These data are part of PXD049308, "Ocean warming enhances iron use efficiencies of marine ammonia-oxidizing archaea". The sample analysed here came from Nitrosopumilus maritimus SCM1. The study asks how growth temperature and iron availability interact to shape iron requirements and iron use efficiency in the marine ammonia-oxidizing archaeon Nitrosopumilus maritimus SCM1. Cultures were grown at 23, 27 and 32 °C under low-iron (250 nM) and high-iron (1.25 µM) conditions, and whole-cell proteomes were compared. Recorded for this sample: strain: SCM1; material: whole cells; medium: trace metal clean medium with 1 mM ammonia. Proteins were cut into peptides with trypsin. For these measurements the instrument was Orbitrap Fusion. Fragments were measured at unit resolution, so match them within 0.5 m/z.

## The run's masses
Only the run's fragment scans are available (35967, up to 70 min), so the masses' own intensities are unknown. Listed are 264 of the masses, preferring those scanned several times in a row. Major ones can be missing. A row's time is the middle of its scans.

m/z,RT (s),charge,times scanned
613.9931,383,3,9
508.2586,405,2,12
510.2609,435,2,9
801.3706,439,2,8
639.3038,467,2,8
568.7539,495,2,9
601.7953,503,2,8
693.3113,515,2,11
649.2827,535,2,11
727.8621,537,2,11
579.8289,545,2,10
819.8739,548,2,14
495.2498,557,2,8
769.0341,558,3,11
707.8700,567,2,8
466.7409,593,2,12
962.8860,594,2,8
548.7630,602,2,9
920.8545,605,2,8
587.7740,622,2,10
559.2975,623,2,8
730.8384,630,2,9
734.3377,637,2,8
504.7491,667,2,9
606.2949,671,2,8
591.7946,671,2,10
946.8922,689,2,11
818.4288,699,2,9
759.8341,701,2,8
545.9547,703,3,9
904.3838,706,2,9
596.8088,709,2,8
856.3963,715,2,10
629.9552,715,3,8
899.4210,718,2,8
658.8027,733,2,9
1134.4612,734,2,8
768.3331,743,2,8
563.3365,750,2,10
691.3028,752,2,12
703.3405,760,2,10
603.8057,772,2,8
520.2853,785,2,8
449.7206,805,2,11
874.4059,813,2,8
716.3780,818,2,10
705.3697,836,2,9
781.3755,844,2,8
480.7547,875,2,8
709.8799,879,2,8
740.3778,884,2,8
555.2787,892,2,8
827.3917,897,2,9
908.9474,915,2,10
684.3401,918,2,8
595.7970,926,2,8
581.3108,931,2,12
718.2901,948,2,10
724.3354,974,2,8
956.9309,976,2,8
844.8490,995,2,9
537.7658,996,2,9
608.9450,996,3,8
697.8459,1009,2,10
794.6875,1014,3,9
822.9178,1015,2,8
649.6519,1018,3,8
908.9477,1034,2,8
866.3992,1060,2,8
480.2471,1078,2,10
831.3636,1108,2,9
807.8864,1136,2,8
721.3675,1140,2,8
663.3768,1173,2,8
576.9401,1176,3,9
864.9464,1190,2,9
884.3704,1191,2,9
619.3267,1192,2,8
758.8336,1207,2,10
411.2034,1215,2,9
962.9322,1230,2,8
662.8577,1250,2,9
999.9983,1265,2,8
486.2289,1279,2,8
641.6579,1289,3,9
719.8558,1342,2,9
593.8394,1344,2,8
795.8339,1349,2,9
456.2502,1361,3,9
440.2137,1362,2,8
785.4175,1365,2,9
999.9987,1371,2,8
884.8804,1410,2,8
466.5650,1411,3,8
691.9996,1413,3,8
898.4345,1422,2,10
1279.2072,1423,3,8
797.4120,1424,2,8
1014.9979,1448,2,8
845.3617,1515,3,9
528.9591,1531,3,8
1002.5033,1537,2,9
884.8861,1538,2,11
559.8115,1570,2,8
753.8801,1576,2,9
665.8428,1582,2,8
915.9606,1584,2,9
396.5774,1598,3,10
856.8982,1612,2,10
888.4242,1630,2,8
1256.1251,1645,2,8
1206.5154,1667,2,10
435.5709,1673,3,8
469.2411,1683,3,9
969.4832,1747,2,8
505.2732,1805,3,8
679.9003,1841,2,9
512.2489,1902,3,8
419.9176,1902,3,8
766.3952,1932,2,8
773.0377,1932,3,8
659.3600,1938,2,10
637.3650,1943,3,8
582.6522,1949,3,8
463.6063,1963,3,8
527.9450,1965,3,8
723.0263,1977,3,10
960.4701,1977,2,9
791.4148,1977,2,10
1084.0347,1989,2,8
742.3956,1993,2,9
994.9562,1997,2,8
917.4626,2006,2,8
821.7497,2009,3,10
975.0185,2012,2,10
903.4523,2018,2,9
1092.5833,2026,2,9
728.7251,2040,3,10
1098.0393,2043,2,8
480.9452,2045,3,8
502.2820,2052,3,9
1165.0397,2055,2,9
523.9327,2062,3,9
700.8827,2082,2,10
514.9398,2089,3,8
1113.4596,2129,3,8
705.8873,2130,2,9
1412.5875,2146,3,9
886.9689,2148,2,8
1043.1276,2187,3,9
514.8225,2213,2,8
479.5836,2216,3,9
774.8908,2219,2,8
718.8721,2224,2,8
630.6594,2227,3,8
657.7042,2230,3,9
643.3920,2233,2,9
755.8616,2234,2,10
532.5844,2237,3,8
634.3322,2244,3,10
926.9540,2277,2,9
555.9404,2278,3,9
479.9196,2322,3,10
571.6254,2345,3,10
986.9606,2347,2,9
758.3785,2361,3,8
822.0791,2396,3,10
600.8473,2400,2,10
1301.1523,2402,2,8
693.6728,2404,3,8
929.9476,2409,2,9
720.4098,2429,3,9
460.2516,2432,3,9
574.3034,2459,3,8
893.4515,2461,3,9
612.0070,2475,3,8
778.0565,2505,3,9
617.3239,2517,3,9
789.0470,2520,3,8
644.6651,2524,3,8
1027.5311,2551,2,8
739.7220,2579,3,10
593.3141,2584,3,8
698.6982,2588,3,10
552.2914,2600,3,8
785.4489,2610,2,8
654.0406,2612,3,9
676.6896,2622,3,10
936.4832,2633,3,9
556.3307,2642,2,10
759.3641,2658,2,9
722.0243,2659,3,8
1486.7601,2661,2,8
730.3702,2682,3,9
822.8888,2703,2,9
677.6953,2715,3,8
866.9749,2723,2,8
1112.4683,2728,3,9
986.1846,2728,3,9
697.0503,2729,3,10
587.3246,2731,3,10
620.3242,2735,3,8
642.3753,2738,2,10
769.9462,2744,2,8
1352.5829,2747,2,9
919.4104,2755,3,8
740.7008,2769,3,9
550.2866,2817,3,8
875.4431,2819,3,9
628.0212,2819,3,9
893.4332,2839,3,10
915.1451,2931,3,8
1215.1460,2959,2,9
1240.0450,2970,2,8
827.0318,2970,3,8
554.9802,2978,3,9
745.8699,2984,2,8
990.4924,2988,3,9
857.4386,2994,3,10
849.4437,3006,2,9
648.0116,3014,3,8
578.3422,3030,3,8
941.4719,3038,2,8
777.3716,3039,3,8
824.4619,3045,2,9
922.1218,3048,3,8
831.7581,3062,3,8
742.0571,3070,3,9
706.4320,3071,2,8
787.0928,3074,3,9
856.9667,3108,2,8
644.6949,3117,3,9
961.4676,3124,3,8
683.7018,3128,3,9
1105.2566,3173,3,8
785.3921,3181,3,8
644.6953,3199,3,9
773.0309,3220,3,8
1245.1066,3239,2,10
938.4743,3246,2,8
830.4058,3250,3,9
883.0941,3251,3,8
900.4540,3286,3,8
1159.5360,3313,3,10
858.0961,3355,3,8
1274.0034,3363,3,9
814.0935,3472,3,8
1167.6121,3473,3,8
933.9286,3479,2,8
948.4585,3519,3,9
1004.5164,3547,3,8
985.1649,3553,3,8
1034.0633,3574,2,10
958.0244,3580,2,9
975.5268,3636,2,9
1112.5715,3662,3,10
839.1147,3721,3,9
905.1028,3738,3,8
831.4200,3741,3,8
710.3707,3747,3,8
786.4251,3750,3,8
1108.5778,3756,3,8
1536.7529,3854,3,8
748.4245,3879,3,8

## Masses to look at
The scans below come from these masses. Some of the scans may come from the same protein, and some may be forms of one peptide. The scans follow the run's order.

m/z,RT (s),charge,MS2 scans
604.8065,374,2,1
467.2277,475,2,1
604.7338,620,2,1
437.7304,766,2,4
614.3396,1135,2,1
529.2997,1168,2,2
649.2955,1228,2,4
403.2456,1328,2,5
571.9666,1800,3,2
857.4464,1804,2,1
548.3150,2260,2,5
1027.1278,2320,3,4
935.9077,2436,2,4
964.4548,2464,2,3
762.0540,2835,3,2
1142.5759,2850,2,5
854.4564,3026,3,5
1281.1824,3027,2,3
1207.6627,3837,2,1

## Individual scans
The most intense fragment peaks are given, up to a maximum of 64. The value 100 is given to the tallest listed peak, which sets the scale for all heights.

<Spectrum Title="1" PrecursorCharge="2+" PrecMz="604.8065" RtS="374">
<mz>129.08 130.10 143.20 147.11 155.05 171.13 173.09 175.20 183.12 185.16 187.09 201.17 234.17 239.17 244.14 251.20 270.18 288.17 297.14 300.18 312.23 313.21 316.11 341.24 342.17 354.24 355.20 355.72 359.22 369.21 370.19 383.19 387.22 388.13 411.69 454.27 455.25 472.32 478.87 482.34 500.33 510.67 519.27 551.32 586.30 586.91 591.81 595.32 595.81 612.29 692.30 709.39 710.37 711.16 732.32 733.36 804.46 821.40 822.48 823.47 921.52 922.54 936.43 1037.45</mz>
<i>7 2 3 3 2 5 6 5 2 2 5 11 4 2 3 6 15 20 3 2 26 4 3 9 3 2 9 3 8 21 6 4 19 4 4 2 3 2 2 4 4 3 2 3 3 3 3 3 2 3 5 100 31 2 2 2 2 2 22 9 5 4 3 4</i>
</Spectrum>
Sequence: ADTVIPANDHR
Posterior probability: 99%
Competing matches: none close
What each peak is: 175.20 -> y1, 312.23 -> y2, 612.29 -> y5, 709.39 -> y6, 355.20 -> y6 2+, 822.48 -> y7, 921.52 -> y8, 187.09 -> b2, 288.17 -> b3, 387.22 -> b4, 500.33 -> b5, 595.32 -> y5-NH3, 804.46 -> y7-H2O, 270.18 -> b3-H2O, 369.21 -> b4-H2O, 482.34 -> b5-H2O, 359.22 -> a4, 472.32 -> a5, 370.19 -> b4-H2O 13C, 388.13 -> b4 13C, 710.37 -> y6 13C, 823.47 -> y7 13C, 922.54 -> y8 13C

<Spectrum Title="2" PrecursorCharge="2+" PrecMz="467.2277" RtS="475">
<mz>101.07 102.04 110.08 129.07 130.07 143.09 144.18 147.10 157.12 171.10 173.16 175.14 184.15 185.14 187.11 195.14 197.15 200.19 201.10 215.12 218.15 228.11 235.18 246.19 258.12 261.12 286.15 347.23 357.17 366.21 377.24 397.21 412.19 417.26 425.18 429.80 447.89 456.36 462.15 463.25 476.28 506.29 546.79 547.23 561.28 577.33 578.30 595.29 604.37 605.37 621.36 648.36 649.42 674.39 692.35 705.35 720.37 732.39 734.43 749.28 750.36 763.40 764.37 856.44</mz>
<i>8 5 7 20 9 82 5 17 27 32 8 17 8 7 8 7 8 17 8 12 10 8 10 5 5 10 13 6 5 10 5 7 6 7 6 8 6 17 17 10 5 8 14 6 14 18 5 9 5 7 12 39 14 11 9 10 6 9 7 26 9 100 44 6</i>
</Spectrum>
Sequence: AVDAC[Carbamidomethyl]LER
Posterior probability: 98%
Competing matches: none close
What each peak is: 175.14 -> y1, 417.26 -> y3, 577.33 -> y4, 648.36 -> y5, 763.40 -> y6, 171.10 -> b2, 286.15 -> b3, 357.17 -> b4, 157.12 -> y1-H2O, 143.09 -> a2, 258.12 -> a3, 578.30 -> y4 13C, 649.42 -> y5 13C, 764.37 -> y6 13C

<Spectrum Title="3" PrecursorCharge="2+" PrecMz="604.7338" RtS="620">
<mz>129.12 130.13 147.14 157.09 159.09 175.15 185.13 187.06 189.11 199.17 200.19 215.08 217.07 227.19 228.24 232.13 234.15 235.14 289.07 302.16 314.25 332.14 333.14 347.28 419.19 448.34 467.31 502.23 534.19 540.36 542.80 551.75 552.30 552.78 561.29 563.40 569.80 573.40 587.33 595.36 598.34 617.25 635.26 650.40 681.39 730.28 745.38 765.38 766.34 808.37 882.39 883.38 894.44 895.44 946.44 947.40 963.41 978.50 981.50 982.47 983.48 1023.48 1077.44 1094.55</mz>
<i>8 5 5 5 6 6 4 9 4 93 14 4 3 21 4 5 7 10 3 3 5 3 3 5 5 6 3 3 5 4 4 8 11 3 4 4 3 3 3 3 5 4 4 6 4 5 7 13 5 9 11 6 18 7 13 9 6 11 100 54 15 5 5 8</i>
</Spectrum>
Sequence: MMSNM[Oxidation]MYER
Posterior probability: 75%
Competing matches: MMSNMM[Oxidation]YER (prob. 15%)
What each peak is for the first candidate: 175.15 -> y1, 467.31 -> y3, 598.34 -> y4, 745.38 -> y5, 946.44 -> y7, 1077.44 -> y8, 157.09 -> y1-H2O, 332.14 -> b3-H2O, 235.14 -> a2, 947.40 -> y7 13C

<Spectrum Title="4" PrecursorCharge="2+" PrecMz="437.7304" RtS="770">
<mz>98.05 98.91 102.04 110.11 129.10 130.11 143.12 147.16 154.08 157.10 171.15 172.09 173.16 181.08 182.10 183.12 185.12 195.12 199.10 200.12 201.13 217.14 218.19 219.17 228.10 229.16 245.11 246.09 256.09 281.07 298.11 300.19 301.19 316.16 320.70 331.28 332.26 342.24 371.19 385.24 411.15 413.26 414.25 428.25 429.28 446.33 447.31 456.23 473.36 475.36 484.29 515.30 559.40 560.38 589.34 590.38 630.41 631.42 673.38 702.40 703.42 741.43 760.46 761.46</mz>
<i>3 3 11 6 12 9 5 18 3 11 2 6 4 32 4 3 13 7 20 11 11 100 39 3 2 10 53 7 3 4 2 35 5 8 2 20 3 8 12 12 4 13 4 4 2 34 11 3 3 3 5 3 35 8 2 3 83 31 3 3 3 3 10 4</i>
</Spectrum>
Sequence: DEAIDLAK
Posterior probability: 99%
Competing matches: none close
What each peak is: 147.16 -> y1, 218.19 -> y2, 331.28 -> y3, 446.33 -> y4, 559.40 -> y5, 630.41 -> y6, 245.11 -> b2, 316.16 -> b3, 129.10 -> y1-H2O, 201.13 -> y2-NH3, 428.25 -> y4-H2O, 741.43 -> y7-H2O, 298.11 -> b3-H2O, 411.15 -> b4-H2O, 217.14 -> a2, 447.31 -> y4 13C, 560.38 -> y5 13C, 631.42 -> y6 13C

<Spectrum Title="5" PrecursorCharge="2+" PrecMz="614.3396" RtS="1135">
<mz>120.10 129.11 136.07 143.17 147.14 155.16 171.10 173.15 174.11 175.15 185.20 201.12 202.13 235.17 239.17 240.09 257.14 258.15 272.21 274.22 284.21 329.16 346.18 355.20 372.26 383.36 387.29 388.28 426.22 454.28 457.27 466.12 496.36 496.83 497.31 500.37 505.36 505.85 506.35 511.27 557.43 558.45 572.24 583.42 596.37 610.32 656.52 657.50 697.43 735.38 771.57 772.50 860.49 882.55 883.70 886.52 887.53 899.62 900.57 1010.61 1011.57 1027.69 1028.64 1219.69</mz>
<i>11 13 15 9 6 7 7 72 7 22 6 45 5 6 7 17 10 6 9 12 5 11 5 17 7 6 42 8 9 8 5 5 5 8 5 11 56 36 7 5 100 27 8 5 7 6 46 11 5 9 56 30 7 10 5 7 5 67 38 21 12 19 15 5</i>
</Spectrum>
Sequence: AEQQDVGILVR
Posterior probability: 99%
Competing matches: none close
What each peak is: 175.15 -> y1, 274.22 -> y2, 387.29 -> y3, 500.37 -> y4, 557.43 -> y5, 656.52 -> y6, 771.57 -> y7, 899.62 -> y8, 1027.69 -> y9, 201.12 -> b2, 329.16 -> b3, 457.27 -> b4, 572.24 -> b5, 257.14 -> y2-NH3, 882.55 -> y8-NH3, 1010.61 -> y9-NH3, 505.36 -> y9-H2O 2+, 173.15 -> a2, 388.28 -> y3 13C, 558.45 -> y5 13C, 657.50 -> y6 13C, 772.50 -> y7 13C, 883.70 -> y8-NH3 13C, 900.57 -> y8 13C, 1011.57 -> y9-NH3 13C, 1028.64 -> y9 13C

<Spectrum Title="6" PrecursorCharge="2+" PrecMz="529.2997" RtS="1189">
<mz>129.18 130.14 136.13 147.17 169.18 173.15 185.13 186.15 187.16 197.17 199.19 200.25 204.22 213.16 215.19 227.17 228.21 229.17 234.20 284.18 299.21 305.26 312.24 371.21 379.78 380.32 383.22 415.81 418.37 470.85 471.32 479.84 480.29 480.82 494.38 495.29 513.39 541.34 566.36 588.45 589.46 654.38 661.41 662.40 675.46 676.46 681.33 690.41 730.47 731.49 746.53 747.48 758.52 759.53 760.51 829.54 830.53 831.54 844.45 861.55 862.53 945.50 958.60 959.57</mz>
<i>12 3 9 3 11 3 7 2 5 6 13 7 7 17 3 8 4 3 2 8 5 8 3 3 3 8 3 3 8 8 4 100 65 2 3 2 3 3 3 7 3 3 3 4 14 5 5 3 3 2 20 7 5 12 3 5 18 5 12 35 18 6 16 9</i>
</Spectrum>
Sequence: VPDASGILTGK
Posterior probability: 99%
Competing matches: none close
What each peak is: 147.17 -> y1, 204.22 -> y2, 305.26 -> y3, 418.37 -> y4, 588.45 -> y6, 675.46 -> y7, 746.53 -> y8, 861.55 -> y9, 958.60 -> y10, 479.84 -> y10 2+, 197.17 -> b2, 312.24 -> b3, 383.22 -> b4, 129.18 -> y1-H2O, 187.16 -> y2-NH3, 513.39 -> y5-H2O, 844.45 -> y9-NH3, 470.85 -> y10-H2O 2+, 169.18 -> a2, 284.18 -> a3, 589.46 -> y6 13C, 676.46 -> y7 13C, 747.48 -> y8 13C, 862.53 -> y9 13C, 959.57 -> y10 13C

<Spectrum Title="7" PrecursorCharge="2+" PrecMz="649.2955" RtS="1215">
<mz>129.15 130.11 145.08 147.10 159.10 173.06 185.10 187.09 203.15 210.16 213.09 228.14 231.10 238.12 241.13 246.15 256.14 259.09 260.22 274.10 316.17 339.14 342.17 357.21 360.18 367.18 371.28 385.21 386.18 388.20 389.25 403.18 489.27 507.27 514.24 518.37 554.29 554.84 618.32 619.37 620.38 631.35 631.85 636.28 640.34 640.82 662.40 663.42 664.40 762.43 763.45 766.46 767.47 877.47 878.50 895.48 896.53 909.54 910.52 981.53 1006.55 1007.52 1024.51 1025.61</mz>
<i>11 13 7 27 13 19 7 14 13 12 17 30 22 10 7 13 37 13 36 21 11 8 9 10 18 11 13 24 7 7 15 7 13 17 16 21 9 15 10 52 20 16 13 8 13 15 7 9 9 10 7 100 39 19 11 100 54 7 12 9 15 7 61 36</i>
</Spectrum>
Sequence: DGTEEFTEEIK
Posterior probability: 99%
Competing matches: none close
What each peak is: 147.10 -> y1, 260.22 -> y2, 389.25 -> y3, 518.37 -> y4, 619.37 -> y5, 766.46 -> y6, 895.48 -> y7, 1024.51 -> y8, 173.06 -> b2, 274.10 -> b3, 403.18 -> b4, 909.54 -> b8, 129.15 -> y1-H2O, 130.11 -> y1-NH3, 371.28 -> y3-H2O, 877.47 -> y7-H2O, 1006.55 -> y8-H2O, 256.14 -> b3-H2O, 385.21 -> b4-H2O, 514.24 -> b5-H2O, 145.08 -> a2, 246.15 -> a3, 640.34 -> precursor-H2O 2+, 620.38 -> y5 13C, 767.47 -> y6 13C, 878.50 -> y7-H2O 13C, 896.53 -> y7 13C, 1025.61 -> y8 13C

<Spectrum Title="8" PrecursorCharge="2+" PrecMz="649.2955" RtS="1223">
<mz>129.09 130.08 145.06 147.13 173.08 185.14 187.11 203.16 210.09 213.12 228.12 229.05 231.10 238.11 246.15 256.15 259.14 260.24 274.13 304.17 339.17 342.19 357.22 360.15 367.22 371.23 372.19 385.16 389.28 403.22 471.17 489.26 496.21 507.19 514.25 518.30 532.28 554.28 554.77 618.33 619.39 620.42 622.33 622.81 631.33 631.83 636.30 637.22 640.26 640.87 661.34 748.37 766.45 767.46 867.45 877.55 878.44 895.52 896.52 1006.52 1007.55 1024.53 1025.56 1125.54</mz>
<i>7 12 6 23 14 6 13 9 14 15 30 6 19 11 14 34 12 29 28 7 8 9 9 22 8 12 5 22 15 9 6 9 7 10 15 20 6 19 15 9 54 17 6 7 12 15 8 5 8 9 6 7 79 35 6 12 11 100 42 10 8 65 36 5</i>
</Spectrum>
The same precursor as scan 7 and at about the same time. Shared peaks include scan 7's y1, y2, y3, y4, y5, y6, y7 and y8.
Sequence: DGTEEFTEEIK
Posterior probability: 99%
Competing matches: none close
What each peak is: 147.13 -> y1, 260.24 -> y2, 389.28 -> y3, 518.30 -> y4, 619.39 -> y5, 766.45 -> y6, 895.52 -> y7, 1024.53 -> y8, 1125.54 -> y9, 173.08 -> b2, 274.13 -> b3, 403.22 -> b4, 532.28 -> b5, 129.09 -> y1-H2O, 130.08 -> y1-NH3, 371.23 -> y3-H2O, 748.37 -> y6-H2O, 1006.52 -> y8-H2O, 256.15 -> b3-H2O, 385.16 -> b4-H2O, 514.25 -> b5-H2O, 661.34 -> b6-H2O, 145.06 -> a2, 246.15 -> a3, 640.26 -> precursor-H2O 2+, 620.42 -> y5 13C, 767.46 -> y6 13C, 896.52 -> y7 13C, 1025.56 -> y8 13C

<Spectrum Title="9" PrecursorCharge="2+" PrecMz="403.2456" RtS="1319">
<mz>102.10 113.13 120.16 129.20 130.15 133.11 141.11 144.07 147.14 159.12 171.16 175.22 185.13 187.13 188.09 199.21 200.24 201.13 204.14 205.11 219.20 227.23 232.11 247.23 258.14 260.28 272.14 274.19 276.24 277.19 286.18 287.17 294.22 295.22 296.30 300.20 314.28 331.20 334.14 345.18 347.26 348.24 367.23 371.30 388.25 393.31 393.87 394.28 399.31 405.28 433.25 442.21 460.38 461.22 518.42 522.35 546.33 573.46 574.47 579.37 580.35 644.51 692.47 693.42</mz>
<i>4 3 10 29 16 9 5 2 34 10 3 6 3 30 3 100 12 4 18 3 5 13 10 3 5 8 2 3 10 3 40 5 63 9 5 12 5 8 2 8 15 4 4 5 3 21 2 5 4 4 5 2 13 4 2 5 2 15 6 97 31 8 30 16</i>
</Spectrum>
Sequence: LIGEVFK
Posterior probability: 99%
Competing matches: none close
What each peak is: 147.14 -> y1, 294.22 -> y2, 393.31 -> y3, 522.35 -> y4, 579.37 -> y5, 692.47 -> y6, 227.23 -> b2, 129.20 -> y1-H2O, 276.24 -> y2-H2O, 199.21 -> a2, 120.16 -> F immonium, 580.35 -> y5 13C, 693.42 -> y6 13C

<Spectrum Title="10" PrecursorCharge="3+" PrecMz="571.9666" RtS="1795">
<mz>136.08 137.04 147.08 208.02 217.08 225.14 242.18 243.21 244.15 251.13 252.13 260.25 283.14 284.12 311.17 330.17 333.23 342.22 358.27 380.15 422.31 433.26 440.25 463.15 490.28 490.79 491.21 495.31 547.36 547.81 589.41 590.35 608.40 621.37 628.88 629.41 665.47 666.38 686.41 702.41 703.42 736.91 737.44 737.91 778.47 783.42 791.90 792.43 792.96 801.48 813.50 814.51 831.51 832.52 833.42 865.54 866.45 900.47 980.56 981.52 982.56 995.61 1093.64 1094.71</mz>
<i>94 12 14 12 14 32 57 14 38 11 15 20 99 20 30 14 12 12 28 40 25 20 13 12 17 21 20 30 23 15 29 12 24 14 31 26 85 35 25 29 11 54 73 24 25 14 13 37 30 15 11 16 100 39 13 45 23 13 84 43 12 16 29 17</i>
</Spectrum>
Sequence: LQTDYLDSLGLHNPK
Posterior probability: 99%
Competing matches: none close
What each peak is: 147.08 -> y1, 244.15 -> y2, 358.27 -> y3, 495.31 -> y4, 608.40 -> y5, 665.47 -> y6, 333.23 -> y6 2+, 778.47 -> y7, 865.54 -> y8, 433.26 -> y8 2+, 980.56 -> y9, 490.79 -> y9 2+, 1093.64 -> y10, 547.36 -> y10 2+, 628.88 -> y11 2+, 686.41 -> y12 2+, 736.91 -> y13 2+, 242.18 -> b2, 621.37 -> b5, 225.14 -> b2-NH3, 440.25 -> b4-H2O, 136.08 -> Y immonium, 666.38 -> y6 13C, 866.45 -> y8 13C, 981.52 -> y9 13C, 1094.71 -> y10 13C

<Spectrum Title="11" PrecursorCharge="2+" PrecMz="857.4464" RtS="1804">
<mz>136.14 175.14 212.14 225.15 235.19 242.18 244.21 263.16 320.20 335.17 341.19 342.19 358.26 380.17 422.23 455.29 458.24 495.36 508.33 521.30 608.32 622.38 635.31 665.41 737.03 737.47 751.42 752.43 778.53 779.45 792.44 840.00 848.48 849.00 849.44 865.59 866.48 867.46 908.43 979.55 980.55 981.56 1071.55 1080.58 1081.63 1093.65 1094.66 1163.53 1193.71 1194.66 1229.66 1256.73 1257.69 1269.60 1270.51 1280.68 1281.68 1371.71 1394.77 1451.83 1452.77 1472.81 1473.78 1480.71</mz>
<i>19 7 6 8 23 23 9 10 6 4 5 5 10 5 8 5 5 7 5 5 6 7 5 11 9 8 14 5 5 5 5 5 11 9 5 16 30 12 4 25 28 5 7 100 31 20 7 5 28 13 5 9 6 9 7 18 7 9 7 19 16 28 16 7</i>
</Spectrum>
Same neutral mass as scan 10, at another charge and at about the same time. The peaks in common include scan 10's y4, y5, y6, y7, y8, y9, y10 and y13 2+.
Sequence: LQTDYLDSLGLHNPK
Posterior probability: 99%
Competing matches: none close
What each peak is: 244.21 -> y2, 358.26 -> y3, 495.36 -> y4, 608.32 -> y5, 665.41 -> y6, 778.53 -> y7, 865.59 -> y8, 980.55 -> y9, 1093.65 -> y10, 1256.73 -> y11, 1371.71 -> y12, 1472.81 -> y13, 737.03 -> y13 2+, 242.18 -> b2, 458.24 -> b4, 849.44 -> b7, 341.19 -> y3-NH3, 225.15 -> b2-NH3, 908.43 -> a8, 136.14 -> Y immonium, 981.56 -> y9 13C, 1094.66 -> y10 13C, 1257.69 -> y11 13C, 1473.78 -> y13 13C

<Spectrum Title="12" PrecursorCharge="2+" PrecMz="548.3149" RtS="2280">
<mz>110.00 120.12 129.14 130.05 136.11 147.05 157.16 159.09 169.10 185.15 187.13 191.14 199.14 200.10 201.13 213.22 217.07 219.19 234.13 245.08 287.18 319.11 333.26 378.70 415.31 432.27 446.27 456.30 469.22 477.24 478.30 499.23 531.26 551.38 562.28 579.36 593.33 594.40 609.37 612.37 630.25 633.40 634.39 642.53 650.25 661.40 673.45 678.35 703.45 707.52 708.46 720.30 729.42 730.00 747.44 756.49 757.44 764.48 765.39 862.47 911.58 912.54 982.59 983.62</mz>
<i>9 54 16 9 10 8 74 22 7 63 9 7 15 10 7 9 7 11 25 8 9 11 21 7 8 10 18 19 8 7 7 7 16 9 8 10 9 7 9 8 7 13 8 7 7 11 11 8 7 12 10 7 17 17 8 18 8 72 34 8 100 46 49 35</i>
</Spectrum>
Sequence: IAFGNFLVSK
Posterior probability: 99%
Competing matches: none close
What each peak is: 147.05 -> y1, 234.13 -> y2, 333.26 -> y3, 446.27 -> y4, 593.33 -> y5, 707.52 -> y6, 764.48 -> y7, 911.58 -> y8, 456.30 -> y8 2+, 982.59 -> y9, 185.15 -> b2, 650.25 -> b6, 862.47 -> b8, 129.14 -> y1-H2O, 217.07 -> y2-NH3, 747.44 -> y7-NH3, 633.40 -> b6-NH3, 157.16 -> a2, 120.12 -> F immonium, 765.39 -> y7 13C, 912.54 -> y8 13C, 983.62 -> y9 13C

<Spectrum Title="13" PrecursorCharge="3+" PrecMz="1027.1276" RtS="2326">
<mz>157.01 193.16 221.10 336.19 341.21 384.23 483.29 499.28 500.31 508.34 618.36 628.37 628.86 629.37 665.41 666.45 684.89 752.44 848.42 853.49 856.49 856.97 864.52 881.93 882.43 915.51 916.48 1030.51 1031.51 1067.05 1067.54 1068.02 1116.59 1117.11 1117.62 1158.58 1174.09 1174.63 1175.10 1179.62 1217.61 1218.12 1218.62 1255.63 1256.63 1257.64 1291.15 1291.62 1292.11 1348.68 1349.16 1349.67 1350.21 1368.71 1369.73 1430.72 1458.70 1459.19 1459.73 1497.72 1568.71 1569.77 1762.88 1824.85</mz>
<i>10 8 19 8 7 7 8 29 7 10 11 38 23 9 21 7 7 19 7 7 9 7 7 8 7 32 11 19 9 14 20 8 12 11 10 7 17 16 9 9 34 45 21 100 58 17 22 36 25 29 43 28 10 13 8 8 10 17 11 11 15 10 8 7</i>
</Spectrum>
Sequence: YGYDFSDVEQIGHAELPQDYSPEYTR
Posterior probability: 99%
Competing matches: none close
What each peak is: 665.41 -> y5, 752.44 -> y6, 915.51 -> y7, 1030.51 -> y8, 1158.58 -> y9, 1255.63 -> y10, 1368.71 -> y11, 684.89 -> y11 2+, 1497.72 -> y12, 1568.71 -> y13, 853.49 -> y14 2+, 1762.88 -> y15, 881.93 -> y15 2+, 1067.05 -> y18 2+, 1116.59 -> y19 2+, 1174.09 -> y20 2+, 1217.61 -> y21 2+, 1291.15 -> y22 2+, 1348.68 -> y23 2+, 1458.70 -> y25 2+, 221.10 -> b2, 384.23 -> b3, 499.28 -> b4, 848.42 -> b7, 856.49 -> b15 2+, 1824.85 -> b16, 193.16 -> a2, 618.36 -> a5, 628.37 -> y10 2+ or b5-H2O, 500.31 -> b4 13C, 666.45 -> y5 13C, 916.48 -> y7 13C, 1031.51 -> y8 13C, 1369.73 -> y11 13C, 1569.77 -> y13 13C

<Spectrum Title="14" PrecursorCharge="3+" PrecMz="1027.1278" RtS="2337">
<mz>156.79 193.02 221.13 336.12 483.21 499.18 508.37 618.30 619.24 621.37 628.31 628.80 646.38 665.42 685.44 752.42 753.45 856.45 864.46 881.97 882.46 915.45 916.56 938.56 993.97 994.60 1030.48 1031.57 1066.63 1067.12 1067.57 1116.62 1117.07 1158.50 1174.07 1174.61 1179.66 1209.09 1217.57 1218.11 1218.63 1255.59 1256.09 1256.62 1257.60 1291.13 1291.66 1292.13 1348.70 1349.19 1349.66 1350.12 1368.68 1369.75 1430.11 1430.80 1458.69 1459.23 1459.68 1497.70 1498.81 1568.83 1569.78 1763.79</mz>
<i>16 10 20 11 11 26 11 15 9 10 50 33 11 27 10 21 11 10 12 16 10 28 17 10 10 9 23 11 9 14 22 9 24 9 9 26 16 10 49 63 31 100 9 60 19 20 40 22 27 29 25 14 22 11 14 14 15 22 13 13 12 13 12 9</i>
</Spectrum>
The same precursor as scan 13 and at about the same time. Recurring here: scan 13's y15 2+, y18 2+, y19 2+, y20 2+, y21 2+, y22 2+, y23 2+ and y25 2+.
Sequence: YGYDFSDVEQIGHAELPQDYSPEYTR
Posterior probability: 99%
Competing matches: none close
What each peak is: 665.42 -> y5, 752.42 -> y6, 915.45 -> y7, 1030.48 -> y8, 1158.50 -> y9, 1255.59 -> y10, 1368.68 -> y11, 1497.70 -> y12, 1568.83 -> y13, 881.97 -> y15 2+, 938.56 -> y16 2+, 1067.12 -> y18 2+, 1116.62 -> y19 2+, 1174.07 -> y20 2+, 1217.57 -> y21 2+, 1291.13 -> y22 2+, 1348.70 -> y23 2+, 1430.11 -> y24 2+, 1458.69 -> y25 2+, 221.13 -> b2, 499.18 -> b4, 646.38 -> b5, 856.45 -> b15 2+, 618.30 -> a5, 628.31 -> b5-H2O or y10 2+, 753.45 -> y6 13C, 916.56 -> y7 13C, 1031.57 -> y8 13C, 1369.75 -> y11 13C, 1498.81 -> y12 13C, 1569.78 -> y13 13C

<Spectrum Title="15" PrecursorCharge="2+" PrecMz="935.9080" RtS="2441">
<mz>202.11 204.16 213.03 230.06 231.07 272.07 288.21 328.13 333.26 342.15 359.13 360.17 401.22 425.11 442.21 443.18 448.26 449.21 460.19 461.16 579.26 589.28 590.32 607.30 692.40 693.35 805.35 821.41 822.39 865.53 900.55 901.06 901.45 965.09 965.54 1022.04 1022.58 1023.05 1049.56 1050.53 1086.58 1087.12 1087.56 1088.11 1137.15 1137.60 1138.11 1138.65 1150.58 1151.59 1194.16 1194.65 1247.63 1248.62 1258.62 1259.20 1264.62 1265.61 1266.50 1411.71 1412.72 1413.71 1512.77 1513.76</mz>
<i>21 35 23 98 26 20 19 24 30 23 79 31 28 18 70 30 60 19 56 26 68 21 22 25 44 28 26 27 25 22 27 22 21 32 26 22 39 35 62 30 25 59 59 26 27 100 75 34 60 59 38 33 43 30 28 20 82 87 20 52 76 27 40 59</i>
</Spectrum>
Sequence: NDETFNTIDELMDEGK
Posterior probability: 99%
Competing matches: none close
What each peak is: 204.16 -> y2, 333.26 -> y3, 448.26 -> y4, 579.26 -> y5, 692.40 -> y6, 821.41 -> y7, 1049.56 -> y9, 1150.58 -> y10, 1264.62 -> y11, 1411.71 -> y12, 1512.77 -> y13, 230.06 -> b2, 359.13 -> b3, 460.19 -> b4, 607.30 -> b5, 822.39 -> b7, 213.03 -> b2-NH3, 342.15 -> b3-NH3, 442.21 -> b4-H2O, 589.28 -> b5-H2O, 590.32 -> b5-NH3, 805.35 -> b7-NH3, 202.11 -> a2, 449.21 -> y4 13C

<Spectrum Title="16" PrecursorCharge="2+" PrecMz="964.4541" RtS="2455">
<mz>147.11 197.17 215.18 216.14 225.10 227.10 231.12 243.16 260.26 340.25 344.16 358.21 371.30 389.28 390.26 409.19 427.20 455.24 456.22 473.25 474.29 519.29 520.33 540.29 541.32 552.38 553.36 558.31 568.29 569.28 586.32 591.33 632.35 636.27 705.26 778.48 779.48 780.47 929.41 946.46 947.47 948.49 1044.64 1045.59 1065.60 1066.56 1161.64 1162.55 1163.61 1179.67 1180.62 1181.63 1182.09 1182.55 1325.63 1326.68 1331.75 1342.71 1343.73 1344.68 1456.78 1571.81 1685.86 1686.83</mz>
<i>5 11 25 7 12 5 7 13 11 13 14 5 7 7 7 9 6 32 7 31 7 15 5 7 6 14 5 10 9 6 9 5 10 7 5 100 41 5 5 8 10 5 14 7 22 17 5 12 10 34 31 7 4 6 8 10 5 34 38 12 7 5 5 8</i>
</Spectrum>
Sequence: EIDDLYNTWPEYELK
Posterior probability: 99%
Competing matches: none close
What each peak is: 147.11 -> y1, 260.26 -> y2, 389.28 -> y3, 552.38 -> y4, 778.48 -> y6, 1065.60 -> y8, 1179.67 -> y9, 1342.71 -> y10, 1685.86 -> y13, 243.16 -> b2, 358.21 -> b3, 473.25 -> b4, 586.32 -> b5, 371.30 -> y3-H2O, 1161.64 -> y9-H2O, 1162.55 -> y9-NH3, 1325.63 -> y10-NH3, 225.10 -> b2-H2O, 340.25 -> b3-H2O, 455.24 -> b4-H2O, 568.29 -> b5-H2O, 947.47 -> b8-NH3, 215.18 -> a2, 558.31 -> a5, 474.29 -> b4 13C, 553.36 -> y4 13C, 779.48 -> y6 13C, 948.49 -> b8-NH3 13C, 1066.56 -> y8 13C, 1163.61 -> y9-NH3 13C, 1180.62 -> y9 13C

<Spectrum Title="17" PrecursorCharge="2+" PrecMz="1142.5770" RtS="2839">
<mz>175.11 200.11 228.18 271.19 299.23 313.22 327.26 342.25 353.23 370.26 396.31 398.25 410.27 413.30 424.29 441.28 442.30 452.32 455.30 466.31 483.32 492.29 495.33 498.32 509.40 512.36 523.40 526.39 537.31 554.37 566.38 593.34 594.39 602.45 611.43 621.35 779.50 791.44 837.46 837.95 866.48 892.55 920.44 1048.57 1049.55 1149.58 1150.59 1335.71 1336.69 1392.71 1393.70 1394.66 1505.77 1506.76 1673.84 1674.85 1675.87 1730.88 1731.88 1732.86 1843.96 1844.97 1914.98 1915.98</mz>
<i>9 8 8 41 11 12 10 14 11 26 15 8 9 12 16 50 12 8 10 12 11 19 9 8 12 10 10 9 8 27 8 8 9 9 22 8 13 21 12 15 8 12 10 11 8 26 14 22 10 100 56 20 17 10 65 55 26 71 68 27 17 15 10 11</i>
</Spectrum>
Sequence: AAQVALGPAIGWTQEGLEAMDR
Posterior probability: 99%
Competing matches: none close
What each peak is: 175.11 -> y1, 492.29 -> y4, 621.35 -> y5, 791.44 -> y7, 920.44 -> y8, 1048.57 -> y9, 1149.58 -> y10, 1335.71 -> y11, 1392.71 -> y12, 1505.77 -> y13, 1673.84 -> y15, 837.46 -> y15 2+, 1730.88 -> y16, 1843.96 -> y17, 1914.98 -> y18, 271.19 -> b3, 370.26 -> b4, 441.28 -> b5, 554.37 -> b6, 611.43 -> b7, 779.50 -> b9, 892.55 -> b10, 353.23 -> b4-NH3, 424.29 -> b5-NH3, 537.31 -> b6-NH3, 593.34 -> b7-H2O, 594.39 -> b7-NH3, 342.25 -> a4, 413.30 -> a5, 526.39 -> a6, 442.30 -> b5 13C, 1049.55 -> y9 13C, 1150.59 -> y10 13C, 1336.69 -> y11 13C, 1393.70 -> y12 13C, 1506.76 -> y13 13C, 1674.85 -> y15 13C, 1731.88 -> y16 13C, 1844.97 -> y17 13C, 1915.98 -> y18 13C

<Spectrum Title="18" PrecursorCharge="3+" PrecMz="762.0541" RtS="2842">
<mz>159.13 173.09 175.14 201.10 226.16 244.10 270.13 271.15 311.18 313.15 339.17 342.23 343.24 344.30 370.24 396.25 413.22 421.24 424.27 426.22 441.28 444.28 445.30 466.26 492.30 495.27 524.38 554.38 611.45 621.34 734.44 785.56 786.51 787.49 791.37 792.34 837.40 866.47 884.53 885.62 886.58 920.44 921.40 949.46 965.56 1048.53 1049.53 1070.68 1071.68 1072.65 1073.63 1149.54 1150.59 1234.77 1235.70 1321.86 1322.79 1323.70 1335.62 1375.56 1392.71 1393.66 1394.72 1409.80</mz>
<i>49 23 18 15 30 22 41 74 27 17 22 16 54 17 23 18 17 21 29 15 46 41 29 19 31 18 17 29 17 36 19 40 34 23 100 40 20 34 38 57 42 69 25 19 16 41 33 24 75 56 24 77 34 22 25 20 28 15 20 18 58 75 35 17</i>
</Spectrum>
The same neutral mass as scan 17, in a different charge state and at about the same time. The peaks in common include that scan's y5, y7, y8, y9, y10, y11, y12 and y15 2+.
Sequence: AAQVALGPAIGWTQEGLEAMDR
Posterior probability: 99%
Competing matches: none close
What each peak is: 175.14 -> y1, 421.24 -> y3, 492.30 -> y4, 621.34 -> y5, 311.18 -> y5 2+, 734.44 -> y6, 791.37 -> y7, 396.25 -> y7 2+, 920.44 -> y8, 1048.53 -> y9, 1149.54 -> y10, 1335.62 -> y11, 1392.71 -> y12, 837.40 -> y15 2+, 1071.68 -> y20 2+, 271.15 -> b3, 370.24 -> b4, 441.28 -> b5, 554.38 -> b6, 611.45 -> b7, 424.27 -> b5-NH3, 466.26 -> b11-H2O 2+, 342.23 -> a4, 159.13 -> W immonium, 792.34 -> y7 13C, 921.40 -> y8 13C, 1049.53 -> y9 13C, 1150.59 -> y10 13C

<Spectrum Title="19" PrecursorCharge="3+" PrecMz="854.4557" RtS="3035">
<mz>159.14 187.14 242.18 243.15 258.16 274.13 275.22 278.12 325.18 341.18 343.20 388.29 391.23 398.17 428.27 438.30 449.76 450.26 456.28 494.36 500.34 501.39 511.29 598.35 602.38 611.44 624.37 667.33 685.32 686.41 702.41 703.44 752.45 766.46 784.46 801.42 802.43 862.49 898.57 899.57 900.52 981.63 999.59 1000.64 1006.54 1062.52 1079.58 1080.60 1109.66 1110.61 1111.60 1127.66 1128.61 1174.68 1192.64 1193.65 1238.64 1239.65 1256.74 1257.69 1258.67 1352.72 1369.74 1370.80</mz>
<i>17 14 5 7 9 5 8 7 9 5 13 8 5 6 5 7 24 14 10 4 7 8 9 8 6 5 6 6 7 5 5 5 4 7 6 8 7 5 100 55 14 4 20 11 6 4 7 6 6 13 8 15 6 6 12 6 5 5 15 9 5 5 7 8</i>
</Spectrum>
Sequence: SVSSIQTVYNILEQTPGNELIQK
Posterior probability: 99%
Competing matches: none close
What each peak is: 275.22 -> y2, 388.29 -> y3, 501.39 -> y4, 801.42 -> y7, 898.57 -> y8, 449.76 -> y8 2+, 999.59 -> y9, 500.34 -> y9 2+, 1127.66 -> y10, 1256.74 -> y11, 1369.74 -> y12, 187.14 -> b2, 274.13 -> b3, 602.38 -> b6, 703.44 -> b7, 1079.58 -> b10, 1192.64 -> b11, 258.16 -> y2-NH3, 981.63 -> y9-H2O, 1109.66 -> y10-H2O, 1110.61 -> y10-NH3, 1238.64 -> y11-H2O, 1352.72 -> y12-NH3, 343.20 -> b4-H2O, 456.28 -> b5-H2O, 1062.52 -> b10-NH3, 1174.68 -> b11-H2O, 159.14 -> a2, 899.57 -> y8 13C, 1000.64 -> y9 13C, 1080.60 -> b10 13C, 1111.60 -> y10-NH3 13C, 1128.61 -> y10 13C, 1193.65 -> b11 13C, 1257.69 -> y11 13C

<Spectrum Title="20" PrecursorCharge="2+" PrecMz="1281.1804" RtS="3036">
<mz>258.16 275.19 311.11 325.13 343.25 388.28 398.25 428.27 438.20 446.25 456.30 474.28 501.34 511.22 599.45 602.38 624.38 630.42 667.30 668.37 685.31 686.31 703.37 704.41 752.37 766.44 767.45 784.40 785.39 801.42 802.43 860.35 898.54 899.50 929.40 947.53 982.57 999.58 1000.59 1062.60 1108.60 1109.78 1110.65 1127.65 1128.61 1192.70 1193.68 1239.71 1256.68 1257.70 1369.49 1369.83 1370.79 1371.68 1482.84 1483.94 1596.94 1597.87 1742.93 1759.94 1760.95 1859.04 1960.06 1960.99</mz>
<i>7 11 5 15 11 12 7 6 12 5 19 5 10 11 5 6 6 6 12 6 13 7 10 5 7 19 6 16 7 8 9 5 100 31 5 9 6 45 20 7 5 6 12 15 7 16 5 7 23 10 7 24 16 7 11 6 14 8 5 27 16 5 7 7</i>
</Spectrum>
Same neutral mass as scan 19, at another charge and at about the same time. Recurring here: that scan's y3, y4, y7, y8, y9, y10, y11 and y12.
Sequence: SVSSIQTVYNILEQTPGNELIQK
Posterior probability: 99%
Competing matches: none close
What each peak is: 275.19 -> y2, 388.28 -> y3, 501.34 -> y4, 630.42 -> y5, 801.42 -> y7, 898.54 -> y8, 999.58 -> y9, 1127.65 -> y10, 1256.68 -> y11, 1369.83 -> y12, 1482.84 -> y13, 1596.94 -> y14, 1759.94 -> y15, 1859.04 -> y16, 1960.06 -> y17, 474.28 -> b5, 602.38 -> b6, 703.37 -> b7, 802.43 -> b8, 1192.70 -> b11, 1760.95 -> b16, 258.16 -> y2-NH3, 982.57 -> y9-NH3, 1109.78 -> y10-H2O, 1110.65 -> y10-NH3, 1239.71 -> y11-NH3, 343.25 -> b4-H2O, 456.30 -> b5-H2O, 947.53 -> b9-H2O, 1062.60 -> b10-NH3, 446.25 -> a5, 685.31 -> b7-H2O or y12 2+, 784.40 -> b8-H2O or y7-NH3, 704.41 -> b7 13C, 899.50 -> y8 13C, 1000.59 -> y9 13C, 1128.61 -> y10 13C, 1193.68 -> b11 13C, 1257.70 -> y11 13C, 1370.79 -> y12 13C, 1483.94 -> y13 13C, 1597.87 -> y14 13C, 1960.99 -> y17 13C

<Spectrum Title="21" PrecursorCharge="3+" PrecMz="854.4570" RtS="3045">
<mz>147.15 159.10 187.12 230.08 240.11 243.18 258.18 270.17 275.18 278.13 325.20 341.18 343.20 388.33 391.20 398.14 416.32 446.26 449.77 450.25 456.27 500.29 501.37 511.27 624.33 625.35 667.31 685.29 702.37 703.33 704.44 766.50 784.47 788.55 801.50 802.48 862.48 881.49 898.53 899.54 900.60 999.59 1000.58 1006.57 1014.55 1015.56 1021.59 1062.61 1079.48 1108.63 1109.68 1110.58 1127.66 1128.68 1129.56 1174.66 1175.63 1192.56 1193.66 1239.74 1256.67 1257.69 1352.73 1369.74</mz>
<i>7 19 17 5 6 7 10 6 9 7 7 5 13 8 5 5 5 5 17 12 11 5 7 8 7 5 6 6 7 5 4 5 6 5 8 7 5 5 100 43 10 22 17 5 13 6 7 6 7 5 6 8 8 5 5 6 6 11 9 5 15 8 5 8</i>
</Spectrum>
Same neutral mass as scan 20, in a different charge state and at about the same time. Shared peaks include scan 20's y3, y4, y7, y8, y9, y10, y11 and y12.
Sequence: SVSSIQTVYNILEQTPGNELIQK
Posterior probability: 99%
Competing matches: none close
What each peak is: 147.15 -> y1, 275.18 -> y2, 388.33 -> y3, 501.37 -> y4, 801.50 -> y7, 898.53 -> y8, 449.77 -> y8 2+, 999.59 -> y9, 500.29 -> y9 2+, 1127.66 -> y10, 1256.67 -> y11, 1369.74 -> y12, 187.12 -> b2, 802.48 -> b8, 1079.48 -> b10, 1192.56 -> b11, 258.18 -> y2-NH3, 1109.68 -> y10-H2O, 1110.58 -> y10-NH3, 1352.73 -> y12-NH3, 343.20 -> b4-H2O, 456.27 -> b5-H2O, 1062.61 -> b10-NH3, 1174.66 -> b11-H2O, 1175.63 -> b11-NH3, 159.10 -> a2, 446.26 -> a5, 899.54 -> y8 13C, 1000.58 -> y9 13C, 1128.68 -> y10 13C, 1193.66 -> b11 13C, 1257.69 -> y11 13C

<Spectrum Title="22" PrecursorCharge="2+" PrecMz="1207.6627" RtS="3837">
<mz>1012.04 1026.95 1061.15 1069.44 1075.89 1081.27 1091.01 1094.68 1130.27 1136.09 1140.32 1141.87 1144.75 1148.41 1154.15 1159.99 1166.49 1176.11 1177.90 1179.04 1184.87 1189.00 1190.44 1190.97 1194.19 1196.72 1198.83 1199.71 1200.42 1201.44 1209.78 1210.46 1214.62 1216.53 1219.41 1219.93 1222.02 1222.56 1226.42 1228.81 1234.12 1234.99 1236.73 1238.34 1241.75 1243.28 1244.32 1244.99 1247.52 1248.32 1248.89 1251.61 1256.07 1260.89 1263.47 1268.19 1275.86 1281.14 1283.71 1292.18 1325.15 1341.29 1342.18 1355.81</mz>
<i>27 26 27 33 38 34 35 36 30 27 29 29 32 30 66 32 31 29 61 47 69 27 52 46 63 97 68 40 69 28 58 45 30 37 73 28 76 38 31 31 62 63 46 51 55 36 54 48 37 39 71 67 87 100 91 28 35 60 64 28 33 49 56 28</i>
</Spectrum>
Sequence: VGATC[Carbamidomethyl]AGLVADMQILSLQIAALAK
Posterior probability: 60%
Competing matches: something unlisted (prob. 40%)
What each peak is: 1198.83 -> precursor-H2O 2+

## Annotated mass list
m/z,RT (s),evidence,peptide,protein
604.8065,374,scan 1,ADTVIPANDHR,Aldo/keto reductase (A9A1Z7)
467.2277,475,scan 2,AVDAC[Carbamidomethyl]LER,Aldo/keto reductase (A9A1Z7)
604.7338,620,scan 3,MMSNM[Oxidation]MYER (site uncertain),psmB1
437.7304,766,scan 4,DEAIDLAK,psmB1
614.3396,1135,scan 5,AEQQDVGILVR,Aldo/keto reductase (A9A1Z7)
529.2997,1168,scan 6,VPDASGILTGK,Aldo/keto reductase (A9A1Z7)
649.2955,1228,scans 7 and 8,DGTEEFTEEIK,psmB1
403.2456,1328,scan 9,LIGEVFK,Aldo/keto reductase (A9A1Z7)
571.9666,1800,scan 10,LQTDYLDSLGLHNPK,Aldo/keto reductase (A9A1Z7)
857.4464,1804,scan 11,LQTDYLDSLGLHNPK,Aldo/keto reductase (A9A1Z7)
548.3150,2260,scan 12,IAFGNFLVSK,psmB1
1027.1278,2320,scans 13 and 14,YGYDFSDVEQIGHAELPQDYSPEYTR,Aldo/keto reductase (A9A1Z7)
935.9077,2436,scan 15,NDETFNTIDELMDEGK,Aldo/keto reductase (A9A1Z7)
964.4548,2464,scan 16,EIDDLYNTWPEYELK,Aldo/keto reductase (A9A1Z7)
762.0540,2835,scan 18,AAQVALGPAIGWTQEGLEAMDR,Aldo/keto reductase (A9A1Z7)
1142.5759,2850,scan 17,AAQVALGPAIGWTQEGLEAMDR,Aldo/keto reductase (A9A1Z7)
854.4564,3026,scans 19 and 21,SVSSIQTVYNILEQTPGNELIQK,Aldo/keto reductase (A9A1Z7)
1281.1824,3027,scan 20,SVSSIQTVYNILEQTPGNELIQK,Aldo/keto reductase (A9A1Z7)
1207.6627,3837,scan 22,VGATC[Carbamidomethyl]AGLVADMQILSLQIAALAK (uncertain),"psmB1, if the peptide is right"

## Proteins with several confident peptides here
- Scans 1, 2, 5, 6, 9, 10, 11, 13, 14, 15, 16, 17, 18, 19, 20 and 21: 11 peptides of Aldo/keto reductase (Nmar_0514, A9A1Z7). These scans cover residues 66-72, 84-109, 111-133, 139-154, 157-178, 180-224, 227-237 and 312-326 of its 332 residues.
- Scans 3, 4, 7, 8 and 12: 4 peptides of Proteasome subunit beta 1 (psmB1, A9A4A1). These scans cover residues 27-36, 89-97, 156-163 and 188-198 of its 198 residues. Scan 22 may belong here too.